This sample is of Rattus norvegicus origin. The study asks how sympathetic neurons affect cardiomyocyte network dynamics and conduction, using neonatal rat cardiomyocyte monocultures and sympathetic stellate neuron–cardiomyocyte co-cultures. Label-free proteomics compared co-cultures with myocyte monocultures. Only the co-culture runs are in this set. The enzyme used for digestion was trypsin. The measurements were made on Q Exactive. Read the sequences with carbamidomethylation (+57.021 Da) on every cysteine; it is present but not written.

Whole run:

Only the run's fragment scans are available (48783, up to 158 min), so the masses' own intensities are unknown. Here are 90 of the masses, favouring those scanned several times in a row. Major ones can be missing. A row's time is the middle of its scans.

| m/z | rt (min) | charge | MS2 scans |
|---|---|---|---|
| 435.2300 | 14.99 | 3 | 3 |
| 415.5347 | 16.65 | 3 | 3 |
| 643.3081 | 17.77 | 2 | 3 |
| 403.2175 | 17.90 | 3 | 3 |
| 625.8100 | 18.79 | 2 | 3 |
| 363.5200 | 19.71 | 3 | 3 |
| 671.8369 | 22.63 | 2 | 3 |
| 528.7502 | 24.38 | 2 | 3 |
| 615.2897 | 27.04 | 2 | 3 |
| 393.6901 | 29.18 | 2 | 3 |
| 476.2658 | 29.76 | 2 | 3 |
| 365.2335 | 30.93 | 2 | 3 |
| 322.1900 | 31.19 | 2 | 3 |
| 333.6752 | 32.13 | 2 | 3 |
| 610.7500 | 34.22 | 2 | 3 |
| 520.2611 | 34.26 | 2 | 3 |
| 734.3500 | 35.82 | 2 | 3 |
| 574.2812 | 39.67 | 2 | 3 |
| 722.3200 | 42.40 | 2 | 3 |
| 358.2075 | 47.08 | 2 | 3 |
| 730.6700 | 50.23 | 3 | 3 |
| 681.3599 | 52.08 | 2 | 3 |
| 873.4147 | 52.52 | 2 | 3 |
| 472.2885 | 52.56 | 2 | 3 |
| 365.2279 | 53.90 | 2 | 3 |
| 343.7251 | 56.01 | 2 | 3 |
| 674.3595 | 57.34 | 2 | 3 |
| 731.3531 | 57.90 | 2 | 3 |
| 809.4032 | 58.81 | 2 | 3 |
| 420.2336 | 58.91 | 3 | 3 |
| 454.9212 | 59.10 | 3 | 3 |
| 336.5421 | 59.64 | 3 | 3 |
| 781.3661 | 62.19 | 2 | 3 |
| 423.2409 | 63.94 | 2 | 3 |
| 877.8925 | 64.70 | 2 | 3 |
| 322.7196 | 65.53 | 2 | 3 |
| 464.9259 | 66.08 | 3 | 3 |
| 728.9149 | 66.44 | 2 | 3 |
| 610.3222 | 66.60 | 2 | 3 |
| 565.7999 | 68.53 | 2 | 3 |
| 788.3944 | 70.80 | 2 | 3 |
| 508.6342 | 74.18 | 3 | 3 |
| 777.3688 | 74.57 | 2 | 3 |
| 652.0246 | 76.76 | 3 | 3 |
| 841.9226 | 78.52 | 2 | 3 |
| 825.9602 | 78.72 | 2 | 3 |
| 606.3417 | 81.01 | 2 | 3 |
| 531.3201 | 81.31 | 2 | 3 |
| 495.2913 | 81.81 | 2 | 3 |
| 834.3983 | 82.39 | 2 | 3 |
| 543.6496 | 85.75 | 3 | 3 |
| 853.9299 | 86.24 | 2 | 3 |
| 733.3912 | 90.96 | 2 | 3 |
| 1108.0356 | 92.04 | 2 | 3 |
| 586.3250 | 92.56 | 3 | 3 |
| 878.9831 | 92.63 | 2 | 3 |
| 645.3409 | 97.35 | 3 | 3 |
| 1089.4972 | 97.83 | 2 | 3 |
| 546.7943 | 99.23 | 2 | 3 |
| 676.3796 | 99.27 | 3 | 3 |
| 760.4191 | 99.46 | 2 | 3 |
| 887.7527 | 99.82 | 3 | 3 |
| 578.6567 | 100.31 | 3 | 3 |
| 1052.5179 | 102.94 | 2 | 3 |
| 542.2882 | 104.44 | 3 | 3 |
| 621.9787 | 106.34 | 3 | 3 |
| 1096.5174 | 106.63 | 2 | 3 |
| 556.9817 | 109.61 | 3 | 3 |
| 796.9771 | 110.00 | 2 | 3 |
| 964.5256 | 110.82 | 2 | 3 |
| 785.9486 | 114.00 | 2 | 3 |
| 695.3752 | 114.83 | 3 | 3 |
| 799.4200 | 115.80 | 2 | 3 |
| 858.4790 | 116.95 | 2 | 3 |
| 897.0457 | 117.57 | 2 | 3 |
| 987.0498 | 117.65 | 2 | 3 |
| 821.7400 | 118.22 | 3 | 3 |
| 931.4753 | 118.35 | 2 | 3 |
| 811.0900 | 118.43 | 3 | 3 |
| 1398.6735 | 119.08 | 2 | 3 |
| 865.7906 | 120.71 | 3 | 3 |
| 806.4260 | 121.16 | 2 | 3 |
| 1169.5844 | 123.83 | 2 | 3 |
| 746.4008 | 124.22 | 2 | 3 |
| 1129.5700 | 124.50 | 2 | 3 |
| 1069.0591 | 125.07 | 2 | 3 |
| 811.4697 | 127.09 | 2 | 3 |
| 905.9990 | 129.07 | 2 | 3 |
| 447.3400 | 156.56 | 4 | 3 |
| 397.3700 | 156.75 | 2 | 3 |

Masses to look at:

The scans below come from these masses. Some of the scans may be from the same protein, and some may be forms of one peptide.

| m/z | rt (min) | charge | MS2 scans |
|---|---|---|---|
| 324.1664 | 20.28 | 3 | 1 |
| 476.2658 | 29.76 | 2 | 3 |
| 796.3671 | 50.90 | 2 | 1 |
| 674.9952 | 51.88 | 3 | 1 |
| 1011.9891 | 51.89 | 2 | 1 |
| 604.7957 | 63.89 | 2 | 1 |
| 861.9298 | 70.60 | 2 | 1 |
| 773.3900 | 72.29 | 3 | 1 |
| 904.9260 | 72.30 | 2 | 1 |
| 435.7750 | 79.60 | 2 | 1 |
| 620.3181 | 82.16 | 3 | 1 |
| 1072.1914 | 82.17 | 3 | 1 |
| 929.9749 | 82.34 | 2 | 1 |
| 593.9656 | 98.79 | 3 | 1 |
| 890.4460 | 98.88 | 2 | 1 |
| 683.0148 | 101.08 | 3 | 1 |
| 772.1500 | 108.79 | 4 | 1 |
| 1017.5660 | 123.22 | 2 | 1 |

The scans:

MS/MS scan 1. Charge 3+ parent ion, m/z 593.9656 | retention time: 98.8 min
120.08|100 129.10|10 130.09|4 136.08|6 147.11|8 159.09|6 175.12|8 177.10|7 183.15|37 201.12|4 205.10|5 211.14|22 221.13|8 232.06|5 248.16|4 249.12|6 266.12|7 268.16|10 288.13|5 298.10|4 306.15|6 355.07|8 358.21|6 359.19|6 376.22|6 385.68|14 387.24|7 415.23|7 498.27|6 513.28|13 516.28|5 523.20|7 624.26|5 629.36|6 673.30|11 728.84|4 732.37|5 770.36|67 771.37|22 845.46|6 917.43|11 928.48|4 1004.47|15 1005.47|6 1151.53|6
Fragment annotation: 120.08 -> Imm-F, 129.10 -> y_1-H2O+, 130.09 -> y_1-NH3+, 147.11 -> y_1+, 177.10 -> int. GF-CO, 183.15 -> a_2+, 205.10 -> int. GF, 211.14 -> b_2+, 221.13 -> int. FT-CO, 248.16 -> y_2+, 249.12 -> int. FT, 266.12 -> int. HQ, 268.16 -> int. PLG, 288.13 -> int. GFT-H2O, 298.10 -> int. CH, 306.15 -> int. GFT, 358.21 -> y_3-H2O+, 376.22 -> y_3+, 385.68 -> y_6++, 415.23 -> int. PLGF, 513.28 -> y_4+, 516.28 -> int. PLGFT, 629.36 -> b_6+, 673.30 -> y_5+, 728.84 -> y_12++, 770.36 -> y_6+, 845.46 -> b_8-H2O+, 917.43 -> y_7+, 1151.53 -> y_9+
Sequence: LPLGFTFSFPCHQTK
Estimated confidence: firm, 99%
Source protein: Hexokinase-2 (Hk2, P27881)

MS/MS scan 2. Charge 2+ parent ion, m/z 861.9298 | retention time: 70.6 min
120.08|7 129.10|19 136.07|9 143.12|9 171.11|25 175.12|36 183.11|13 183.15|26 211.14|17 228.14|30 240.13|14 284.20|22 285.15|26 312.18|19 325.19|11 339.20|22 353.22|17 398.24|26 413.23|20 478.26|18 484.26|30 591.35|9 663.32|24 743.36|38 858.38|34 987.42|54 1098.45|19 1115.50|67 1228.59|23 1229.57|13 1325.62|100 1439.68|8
Fragment annotation: 143.12 -> a_2+, 171.11 -> b_2+, 175.12 -> y_1+, 183.15 -> int. PL-CO, 211.14 -> int. PL, 228.14 -> int. LN, 284.20 -> b_3+, 285.15 -> int. GLN, 312.18 -> y_2+, 339.20 -> int. PLQ, 398.24 -> b_4+, 413.23 -> y_3+, 478.26 -> b_5-NH3+, 484.26 -> y_4+, 591.35 -> b_6-NH3+, 663.32 -> y_11++, 743.36 -> y_6+, 858.38 -> y_7+, 987.42 -> y_8+, 1098.45 -> y_9-NH3+, 1115.50 -> y_9+, 1228.59 -> y_10+, 1325.62 -> y_11+, 1439.68 -> y_12+
Sequence: LGLNPLQEDCVATHR
Estimated confidence: firm, 99%
Source protein: Hexokinase-2 (Hk2, P27881)

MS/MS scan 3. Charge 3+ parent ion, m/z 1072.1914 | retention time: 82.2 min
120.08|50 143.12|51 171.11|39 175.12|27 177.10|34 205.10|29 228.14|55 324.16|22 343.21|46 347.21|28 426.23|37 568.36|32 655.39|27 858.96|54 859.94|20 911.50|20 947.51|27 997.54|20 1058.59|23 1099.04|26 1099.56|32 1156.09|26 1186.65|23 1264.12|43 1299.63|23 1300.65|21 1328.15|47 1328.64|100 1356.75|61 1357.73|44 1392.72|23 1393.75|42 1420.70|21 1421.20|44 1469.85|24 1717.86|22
Fragment annotation: 120.08 -> Imm-F, 143.12 -> a_2+, 171.11 -> b_2+, 175.12 -> y_1+, 177.10 -> int. GF-CO, 205.10 -> int. GF, 228.14 -> b_3+, 343.21 -> y_3+, 568.36 -> y_5+, 655.39 -> y_6+, 859.94 -> y_15-NH3++, 911.50 -> y_8+, 947.51 -> y_17++, 1058.59 -> y_9+, 1099.04 -> y_20++, 1186.65 -> y_10+, 1264.12 -> y_23++, 1299.63 -> y_24++, 1328.15 -> y_25++, 1328.64 -> y_25++ iso1, 1356.75 -> y_12+, 1420.70 -> y_27++, 1421.20 -> y_27++ iso1, 1469.85 -> y_13+
Sequence: GIGFGQGAGCLSTDTGEHLGLQFQQSPKPAR
Estimated confidence: firm, 99%
Source protein: Cysteine and glycine-rich protein 3 (Csrp3, P50463)

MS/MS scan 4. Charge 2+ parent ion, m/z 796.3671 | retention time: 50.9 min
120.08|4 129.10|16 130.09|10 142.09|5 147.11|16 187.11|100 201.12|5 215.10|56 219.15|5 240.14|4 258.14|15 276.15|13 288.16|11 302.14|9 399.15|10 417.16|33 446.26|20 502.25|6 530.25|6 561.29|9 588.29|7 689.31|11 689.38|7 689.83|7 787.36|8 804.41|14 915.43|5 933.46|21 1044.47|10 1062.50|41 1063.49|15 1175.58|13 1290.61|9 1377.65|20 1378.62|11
Fragment annotation: 129.10 -> y_1-H2O+, 130.09 -> y_1-NH3+, 147.11 -> y_1+, 187.11 -> a_2+, 215.10 -> b_2+, 258.14 -> y_2-H2O+, 276.15 -> y_2+, 302.14 -> b_3+, 399.15 -> b_4-H2O+, 417.16 -> b_4+, 446.26 -> y_4+, 502.25 -> a_5+, 530.25 -> b_5+, 561.29 -> y_5+, 588.29 -> y_10++, 689.31 -> y_12++, 689.38 -> y_6+, 787.36 -> prec-H2O++, 804.41 -> y_7+, 915.43 -> y_8-H2O+, 933.46 -> y_8+, 1044.47 -> y_9-H2O+, 1062.50 -> y_9+, 1175.58 -> y_10+, 1290.61 -> y_11+, 1377.65 -> y_12+
Sequence: DVSDIEEDKDGIEK
Estimated confidence: firm, 99%
Source protein: Hexokinase-2 (Hk2, P27881)

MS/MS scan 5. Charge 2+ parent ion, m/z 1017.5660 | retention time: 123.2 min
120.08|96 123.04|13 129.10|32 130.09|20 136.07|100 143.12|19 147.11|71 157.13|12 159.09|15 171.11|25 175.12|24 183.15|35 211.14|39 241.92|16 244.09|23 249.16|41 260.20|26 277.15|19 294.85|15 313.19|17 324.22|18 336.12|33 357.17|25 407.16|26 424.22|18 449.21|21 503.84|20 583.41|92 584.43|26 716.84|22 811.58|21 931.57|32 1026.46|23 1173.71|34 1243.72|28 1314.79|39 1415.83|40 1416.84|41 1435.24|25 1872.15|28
Fragment annotation: 120.08 -> Imm-F, 129.10 -> y_1-H2O+, 130.09 -> y_1-NH3+, 136.07 -> Imm-Y, 143.12 -> int. AV-CO, 147.11 -> y_1+, 171.11 -> int. AV, 183.15 -> int. PL-CO, 211.14 -> int. PL, 244.09 -> int. GDA, 249.16 -> a_2+, 260.20 -> y_2+, 277.15 -> b_2+, 313.19 -> int. ALQ, 407.16 -> int. YGDA, 449.21 -> b_4+, 583.41 -> y_5+, 931.57 -> y_8+, 1243.72 -> y_11+, 1314.79 -> y_12+, 1415.83 -> y_13+, 1416.84 -> y_13+ iso1
Sequence: LYGDAVTAALQSNFPLLLK
Estimated confidence: firm, 99%
Source protein: Cytochrome P450 20A1 (Cyp20a1, Q6P7D4)

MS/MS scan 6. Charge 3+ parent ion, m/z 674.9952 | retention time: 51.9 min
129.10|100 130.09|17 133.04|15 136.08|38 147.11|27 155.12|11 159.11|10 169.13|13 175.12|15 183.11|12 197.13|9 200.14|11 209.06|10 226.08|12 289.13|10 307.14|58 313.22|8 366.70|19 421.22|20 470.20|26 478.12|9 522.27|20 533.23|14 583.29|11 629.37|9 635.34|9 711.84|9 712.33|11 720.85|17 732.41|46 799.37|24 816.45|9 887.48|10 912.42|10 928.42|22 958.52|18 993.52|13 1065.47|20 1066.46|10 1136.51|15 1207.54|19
Fragment annotation: 129.10 -> y_1-H2O+, 130.09 -> y_1-NH3+, 133.04 -> Imm-C(cam), 136.08 -> Imm-Y, 147.11 -> y_1+, 183.11 -> b_2-NH3+, 200.14 -> b_2+, 307.14 -> y_2+, 313.22 -> b_3+, 470.20 -> y_3+, 533.23 -> y_8++, 583.29 -> y_4+, 711.84 -> b_14-H2O++, 712.33 -> y_5+, 720.85 -> b_14++, 799.37 -> y_6+, 816.45 -> b_8+, 887.48 -> b_9+, 912.42 -> y_16++, 928.42 -> y_7+, 958.52 -> b_10+, 1065.47 -> y_8+, 1136.51 -> y_9+, 1207.54 -> y_10+
Sequence: KALDSTTVAAHESEIYCK
Estimated confidence: firm, 99%
Source protein: Cysteine and glycine-rich protein 3 (Csrp3, P50463)

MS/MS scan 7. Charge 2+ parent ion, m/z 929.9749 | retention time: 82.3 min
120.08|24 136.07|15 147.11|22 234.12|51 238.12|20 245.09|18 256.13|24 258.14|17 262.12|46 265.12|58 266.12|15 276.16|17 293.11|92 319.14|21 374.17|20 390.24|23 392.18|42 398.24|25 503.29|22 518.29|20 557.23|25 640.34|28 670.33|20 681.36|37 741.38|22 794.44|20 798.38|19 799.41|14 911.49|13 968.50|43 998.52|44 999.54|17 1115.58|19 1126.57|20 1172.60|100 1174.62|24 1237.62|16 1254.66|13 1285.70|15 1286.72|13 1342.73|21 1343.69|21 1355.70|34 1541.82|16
Fragment annotation: 120.08 -> Imm-F, 147.11 -> y_1+, 234.12 -> a_2+, 238.12 -> int. GPT-H2O, 245.09 -> b_2-NH3+, 256.13 -> int. GPT, 258.14 -> y_2-H2O+, 262.12 -> b_2+, 266.12 -> int. HQ, 276.16 -> y_2+, 319.14 -> b_3+, 503.29 -> y_4+, 557.23 -> b_6-NH3+, 640.34 -> y_5+, 670.33 -> b_7-NH3+, 741.38 -> y_6+, 799.41 -> y_16++, 911.49 -> y_8+, 968.50 -> y_9+, 1115.58 -> y_10+, 1172.60 -> y_11+, 1285.70 -> y_12+, 1342.73 -> y_13+
Sequence: NFGPTGIGFGGLTHQVEK
Estimated confidence: firm, 99%
Source protein: Cysteine and glycine-rich protein 3 (Csrp3, P50463)

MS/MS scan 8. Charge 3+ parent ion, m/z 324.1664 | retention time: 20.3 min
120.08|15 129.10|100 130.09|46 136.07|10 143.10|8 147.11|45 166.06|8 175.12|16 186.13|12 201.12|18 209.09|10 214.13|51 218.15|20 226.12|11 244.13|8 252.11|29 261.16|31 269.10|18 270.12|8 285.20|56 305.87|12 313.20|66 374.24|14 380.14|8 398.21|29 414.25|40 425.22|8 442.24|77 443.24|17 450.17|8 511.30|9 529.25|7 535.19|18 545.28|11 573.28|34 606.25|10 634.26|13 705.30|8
Fragment annotation: 129.10 -> y_1-H2O+, 130.09 -> y_1-NH3+, 147.11 -> y_1+, 186.13 -> a_2+, 214.13 -> b_2+, 244.13 -> y_2-NH3+, 252.11 -> int. HN, 261.16 -> y_2+, 269.10 -> int. MH, 285.20 -> a_3+, 313.20 -> b_3+, 398.21 -> y_3+, 414.25 -> a_4+, 425.22 -> b_4-NH3+, 442.24 -> b_4+, 529.25 -> y_4+, 573.28 -> b_5+
Sequence: RGVEMHNK
Estimated confidence: firm, 99%
Source protein: Hexokinase-2 (Hk2, P27881)

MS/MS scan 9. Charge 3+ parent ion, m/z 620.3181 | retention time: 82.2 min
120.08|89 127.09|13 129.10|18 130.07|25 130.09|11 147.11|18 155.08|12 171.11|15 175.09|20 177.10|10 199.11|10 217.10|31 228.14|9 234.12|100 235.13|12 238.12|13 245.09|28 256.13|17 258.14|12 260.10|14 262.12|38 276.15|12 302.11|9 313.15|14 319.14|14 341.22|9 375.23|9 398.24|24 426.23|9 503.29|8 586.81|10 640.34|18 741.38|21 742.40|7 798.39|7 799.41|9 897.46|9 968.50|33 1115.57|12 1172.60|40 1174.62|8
The same neutral mass as scan 7, in a different charge state and at about the same time. The peaks in common include scan 7's y_2+, y_4+, y_5+, y_6+, y_9+, y_10+, y_11+ and y_16++.
Fragment annotation: 120.08 -> Imm-F, 127.09 -> int. GP-CO, 129.10 -> y_1-H2O+, 130.09 -> y_1-NH3+, 147.11 -> y_1+, 155.08 -> int. GP, 171.11 -> int. GI, 199.11 -> int. PT, 228.14 -> int. QV, 234.12 -> a_2+, 238.12 -> int. GPT-H2O, 245.09 -> b_2-NH3+, 256.13 -> int. GPT, 258.14 -> y_2-H2O+, 262.12 -> b_2+, 276.15 -> y_2+, 302.11 -> b_3-NH3+, 313.15 -> int. GPTG, 319.14 -> b_3+, 375.23 -> y_3+, 426.23 -> int. PTGIG, 503.29 -> y_4+, 586.81 -> y_11++, 640.34 -> y_5+, 741.38 -> y_6+, 799.41 -> y_16++, 968.50 -> y_9+, 1115.57 -> y_10+, 1172.60 -> y_11+
Sequence: NFGPTGIGFGGLTHQVEK
Estimated confidence: firm, 99%
Source protein: Cysteine and glycine-rich protein 3 (Csrp3, P50463)

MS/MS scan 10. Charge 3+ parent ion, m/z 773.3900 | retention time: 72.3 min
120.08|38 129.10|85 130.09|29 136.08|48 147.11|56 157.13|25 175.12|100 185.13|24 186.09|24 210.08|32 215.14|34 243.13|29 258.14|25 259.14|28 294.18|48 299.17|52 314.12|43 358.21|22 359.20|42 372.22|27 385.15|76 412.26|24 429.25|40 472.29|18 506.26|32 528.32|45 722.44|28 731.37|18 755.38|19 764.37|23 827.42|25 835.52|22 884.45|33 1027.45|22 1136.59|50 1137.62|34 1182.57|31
Fragment annotation: 175.12 -> y_1+, 299.17 -> int. ALGG, 359.20 -> y_3+, 472.29 -> y_4+, 722.44 -> b_8+, 827.42 -> y_7+, 835.52 -> b_9+, 884.45 -> y_8+, 1136.59 -> b_12+, 1182.57 -> y_11+
Sequence: GLRPALGGLEGDPSNGPEELPSR
Estimated confidence: good, 90%
Source protein: Raftlin lipid raft linker 1 (Rftn1, A0ABK0M184)

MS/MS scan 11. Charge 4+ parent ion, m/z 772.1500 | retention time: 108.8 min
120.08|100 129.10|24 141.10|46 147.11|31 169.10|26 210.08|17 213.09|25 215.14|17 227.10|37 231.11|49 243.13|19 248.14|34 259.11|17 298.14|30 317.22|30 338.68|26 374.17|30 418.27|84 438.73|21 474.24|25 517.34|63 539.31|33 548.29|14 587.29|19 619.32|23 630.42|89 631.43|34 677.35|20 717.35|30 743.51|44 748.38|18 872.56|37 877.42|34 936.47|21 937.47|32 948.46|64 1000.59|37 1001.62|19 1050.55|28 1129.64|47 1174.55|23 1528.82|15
Fragment annotation: -
Sequence: not identified

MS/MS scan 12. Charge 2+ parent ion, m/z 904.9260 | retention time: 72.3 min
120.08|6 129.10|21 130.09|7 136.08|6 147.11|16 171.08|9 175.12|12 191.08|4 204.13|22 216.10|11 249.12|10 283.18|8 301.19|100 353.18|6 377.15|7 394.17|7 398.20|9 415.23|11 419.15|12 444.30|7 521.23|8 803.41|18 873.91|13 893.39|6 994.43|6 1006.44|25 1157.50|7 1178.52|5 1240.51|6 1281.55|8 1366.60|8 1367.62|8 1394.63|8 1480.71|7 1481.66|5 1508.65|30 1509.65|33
Fragment annotation: 120.08 -> Imm-F, 129.10 -> y_1-H2O+, 130.09 -> y_1-NH3+, 147.11 -> y_1+, 204.13 -> y_2+, 283.18 -> y_3-H2O+, 301.19 -> y_3+, 398.20 -> y_4-NH3+, 415.23 -> y_4+, 803.41 -> y_8+, 1006.44 -> b_8+, 1281.55 -> b_11+, 1394.63 -> b_12+, 1508.65 -> b_13+, 1509.65 -> b_13+ iso1
Sequence: TEFDREIDMGSLNPGK
Estimated confidence: good, 90%
Source protein: Hexokinase-2 (Hk2, P27881)

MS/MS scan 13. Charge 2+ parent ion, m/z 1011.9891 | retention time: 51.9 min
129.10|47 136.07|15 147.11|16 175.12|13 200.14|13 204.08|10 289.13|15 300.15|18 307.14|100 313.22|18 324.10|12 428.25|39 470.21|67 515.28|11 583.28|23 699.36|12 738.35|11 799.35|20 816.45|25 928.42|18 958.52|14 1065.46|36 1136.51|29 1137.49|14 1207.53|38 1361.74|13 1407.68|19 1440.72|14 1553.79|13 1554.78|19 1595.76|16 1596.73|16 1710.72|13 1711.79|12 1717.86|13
The same neutral mass as scan 6, at another charge and at about the same time. The peaks in common include that scan's y_2+, y_3+, y_4+, y_6+, y_7+, y_8+, y_9+ and y_10+.
Fragment annotation: 129.10 -> y_1-H2O+, 136.07 -> Imm-Y, 147.11 -> y_1+, 200.14 -> b_2+, 289.13 -> y_2-H2O+, 307.14 -> y_2+, 313.22 -> b_3+, 324.10 -> int. YC, 428.25 -> b_4+, 470.21 -> y_3+, 515.28 -> b_5+, 583.28 -> y_4+, 699.36 -> b_7-H2O+, 799.35 -> y_6+, 816.45 -> b_8+, 928.42 -> y_7+, 958.52 -> b_10+, 1065.46 -> y_8+, 1136.51 -> y_9+, 1207.53 -> y_10+, 1407.68 -> y_12+, 1440.72 -> b_14+, 1553.79 -> b_15+, 1595.76 -> y_14+
Sequence: KALDSTTVAAHESEIYCK
Estimated confidence: firm, 99%
Source protein: Cysteine and glycine-rich protein 3 (Csrp3, P50463)

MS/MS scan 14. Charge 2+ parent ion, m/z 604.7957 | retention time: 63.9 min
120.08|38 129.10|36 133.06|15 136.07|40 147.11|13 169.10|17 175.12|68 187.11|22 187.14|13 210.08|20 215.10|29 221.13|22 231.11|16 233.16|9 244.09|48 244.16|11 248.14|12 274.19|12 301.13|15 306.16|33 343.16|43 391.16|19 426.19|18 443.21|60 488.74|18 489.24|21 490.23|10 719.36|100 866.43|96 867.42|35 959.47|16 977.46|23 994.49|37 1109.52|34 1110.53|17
Fragment annotation: 120.08 -> Imm-F, 136.07 -> Imm-Y, 175.12 -> y_1+, 187.11 -> a_2+, 215.10 -> b_2+, 244.09 -> int. DQ, 301.13 -> int. YH, 306.16 -> y_2+, 343.16 -> b_3+, 391.16 -> int. DQF, 426.19 -> y_3-NH3+, 443.21 -> y_3+, 489.24 -> y_7-NH3++, 490.23 -> b_4+, 719.36 -> y_5+, 866.43 -> y_6+, 977.46 -> y_7-NH3+, 994.49 -> y_7+, 1109.52 -> y_8+
Sequence: VDQFLYHMR
Estimated confidence: firm, 99%
Source protein: Hexokinase-2 (Hk2, P27881)

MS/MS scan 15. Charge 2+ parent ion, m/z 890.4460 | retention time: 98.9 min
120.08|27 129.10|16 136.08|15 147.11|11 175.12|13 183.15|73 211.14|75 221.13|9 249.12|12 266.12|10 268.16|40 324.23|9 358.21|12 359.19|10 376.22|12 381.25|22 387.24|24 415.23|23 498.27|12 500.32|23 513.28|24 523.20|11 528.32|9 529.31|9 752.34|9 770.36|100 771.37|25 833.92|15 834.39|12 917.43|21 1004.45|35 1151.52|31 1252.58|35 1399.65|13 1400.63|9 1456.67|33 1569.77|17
Same neutral mass as scan 1, at another charge and at about the same time. Recurring here: that scan's b_2+, y_1+, y_3+, y_4+, y_6+, y_7+ and y_9+.
Fragment annotation: 120.08 -> Imm-F, 129.10 -> y_1-H2O+, 147.11 -> y_1+, 183.15 -> a_2+, 211.14 -> b_2+, 221.13 -> int. FT-CO, 249.12 -> int. FT, 266.12 -> int. HQ, 268.16 -> int. PLG, 324.23 -> b_3+, 358.21 -> y_3-H2O+, 359.19 -> y_3-NH3+, 376.22 -> y_3+, 381.25 -> b_4+, 415.23 -> int. PLGF, 500.32 -> a_5+, 513.28 -> y_4+, 528.32 -> b_5+, 752.34 -> y_6-H2O+, 770.36 -> y_6+, 833.92 -> y_14++, 917.43 -> y_7+, 1004.45 -> y_8+, 1151.52 -> y_9+, 1252.58 -> y_10+, 1399.65 -> y_11+, 1456.67 -> y_12+, 1569.77 -> y_13+
Sequence: LPLGFTFSFPCHQTK
Estimated confidence: firm, 99%
Source protein: Hexokinase-2 (Hk2, P27881)

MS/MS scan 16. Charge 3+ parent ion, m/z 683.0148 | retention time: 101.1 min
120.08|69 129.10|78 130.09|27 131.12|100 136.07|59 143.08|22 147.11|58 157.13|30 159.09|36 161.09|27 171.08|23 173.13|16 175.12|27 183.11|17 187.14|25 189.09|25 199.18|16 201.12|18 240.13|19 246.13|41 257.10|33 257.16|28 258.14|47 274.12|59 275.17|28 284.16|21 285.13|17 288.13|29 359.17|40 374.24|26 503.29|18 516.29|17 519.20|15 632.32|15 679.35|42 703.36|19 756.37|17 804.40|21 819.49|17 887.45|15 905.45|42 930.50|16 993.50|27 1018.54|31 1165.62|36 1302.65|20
Fragment annotation: 120.08 -> Imm-F, 129.10 -> y_1-H2O+, 130.09 -> y_1-NH3+, 147.11 -> y_1+, 159.09 -> Imm-W, 246.13 -> a_2+, 257.16 -> y_2-H2O+, 258.14 -> y_2-NH3+, 274.12 -> b_2+, 275.17 -> y_2+, 285.13 -> int. HF, 288.13 -> int. TW, 374.24 -> y_3+, 503.29 -> y_4+, 632.32 -> y_5+, 703.36 -> y_6+, 804.40 -> y_7+, 887.45 -> y_15++, 905.45 -> y_8+, 1018.54 -> y_9+, 1165.62 -> y_10+, 1302.65 -> y_11+
Sequence: LCTWAIHFLTTAEEVQK
Estimated confidence: firm, 99%
Source protein: Cytochrome P450 20A1 (Cyp20a1, Q6P7D4)

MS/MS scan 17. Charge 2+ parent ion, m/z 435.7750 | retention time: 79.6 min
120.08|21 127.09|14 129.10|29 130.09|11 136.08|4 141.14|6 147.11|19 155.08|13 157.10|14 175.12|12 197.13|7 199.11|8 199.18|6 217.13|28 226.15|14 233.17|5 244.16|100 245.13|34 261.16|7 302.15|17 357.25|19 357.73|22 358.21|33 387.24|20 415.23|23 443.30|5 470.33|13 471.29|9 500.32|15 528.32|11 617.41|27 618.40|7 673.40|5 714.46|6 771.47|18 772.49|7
Fragment annotation: 120.08 -> Imm-F, 127.09 -> int. GP-CO, 129.10 -> a_2+, 130.09 -> y_1-NH3+, 147.11 -> y_1+, 155.08 -> int. GP, 157.10 -> b_2+, 217.13 -> int. PF-CO, 226.15 -> a_3+, 233.17 -> int. FI-CO, 244.16 -> y_2+, 245.13 -> int. PF, 261.16 -> int. FI, 302.15 -> int. GPF, 357.25 -> y_3+, 357.73 -> y_6++, 358.21 -> int. PFI, 415.23 -> int. GPFI, 470.33 -> y_4+, 617.41 -> y_5+, 714.46 -> y_6+, 771.47 -> y_7+
Sequence: VGPFIIPK
Estimated confidence: firm, 99%
Source protein: Cytochrome P450 20A1 (Cyp20a1, Q6P7D4)

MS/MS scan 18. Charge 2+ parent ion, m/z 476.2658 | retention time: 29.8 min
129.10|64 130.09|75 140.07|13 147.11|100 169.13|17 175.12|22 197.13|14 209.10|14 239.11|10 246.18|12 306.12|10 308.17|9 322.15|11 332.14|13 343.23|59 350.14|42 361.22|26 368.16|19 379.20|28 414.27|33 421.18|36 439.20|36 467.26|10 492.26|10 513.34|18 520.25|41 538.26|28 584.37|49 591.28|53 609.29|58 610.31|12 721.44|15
Fragment annotation: 129.10 -> y_1-H2O+, 130.09 -> y_1-NH3+, 147.11 -> y_1+, 169.13 -> int. PV-CO, 197.13 -> int. PV, 209.10 -> int. HA, 246.18 -> y_2+, 308.17 -> int. HAV, 343.23 -> y_3+, 350.14 -> b_3-H2O+, 361.22 -> y_7++, 368.16 -> b_3+, 414.27 -> y_4+, 421.18 -> b_4-H2O+, 439.20 -> b_4+, 467.26 -> prec-H2O++, 513.34 -> y_5+, 520.25 -> b_5-H2O+, 538.26 -> b_5+, 584.37 -> y_6+, 591.28 -> b_6-H2O+, 609.29 -> b_6+, 721.44 -> y_7+
Sequence: ETHAVAPVK
Estimated confidence: firm, 99%
Source protein: Hexokinase-2 (Hk2, P27881)

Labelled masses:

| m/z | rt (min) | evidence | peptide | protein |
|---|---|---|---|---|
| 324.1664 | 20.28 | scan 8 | RGVEMHNK | Hk2 |
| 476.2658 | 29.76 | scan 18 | ETHAVAPVK | Hk2 |
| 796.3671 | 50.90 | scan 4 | DVSDIEEDKDGIEK | Hk2 |
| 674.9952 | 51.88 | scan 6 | KALDSTTVAAHESEIYCK | Csrp3 |
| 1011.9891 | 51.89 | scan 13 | KALDSTTVAAHESEIYCK | Csrp3 |
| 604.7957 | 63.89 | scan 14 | VDQFLYHMR | Hk2 |
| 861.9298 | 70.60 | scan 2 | LGLNPLQEDCVATHR | Hk2 |
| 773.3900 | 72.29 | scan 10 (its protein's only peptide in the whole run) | GLRPALGGLEGDPSNGPEELPSR | Rftn1 (rests on one peptide) |
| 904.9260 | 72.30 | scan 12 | TEFDREIDMGSLNPGK | Hk2 |
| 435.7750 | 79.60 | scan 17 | VGPFIIPK | Cyp20a1 |
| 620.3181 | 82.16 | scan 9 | NFGPTGIGFGGLTHQVEK | Csrp3 |
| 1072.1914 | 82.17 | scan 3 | GIGFGQGAGCLSTDTGEHLGLQFQQSPKPAR | Csrp3 |
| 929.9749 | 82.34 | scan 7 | NFGPTGIGFGGLTHQVEK | Csrp3 |
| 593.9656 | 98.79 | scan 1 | LPLGFTFSFPCHQTK | Hk2 |
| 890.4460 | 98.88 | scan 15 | LPLGFTFSFPCHQTK | Hk2 |
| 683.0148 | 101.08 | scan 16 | LCTWAIHFLTTAEEVQK | Cyp20a1 |
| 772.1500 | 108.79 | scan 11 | unknown | - |
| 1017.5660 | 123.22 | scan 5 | LYGDAVTAALQSNFPLLLK | Cyp20a1 |

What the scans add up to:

- Scans 1, 2, 4, 8, 12, 14, 15 and 18: 7 peptides of Hexokinase-2 (Hk2, P27881). These scans cover residues 22-30, 148-162, 275-290, 338-351, 359-373, 502-510 and 551-558 of its 917 residues.
- Scans 3, 6, 7, 9 and 13: 3 peptides of Cysteine and glycine-rich protein 3 (Csrp3, P50463). These scans cover residues 42-59, 70-100 and 175-192 of its 194 residues.
- Scans 5, 16 and 17: 3 peptides of Cytochrome P450 20A1 (Cyp20a1, Q6P7D4). These scans cover residues 126-144, 284-300 and 353-360 of its 462 residues.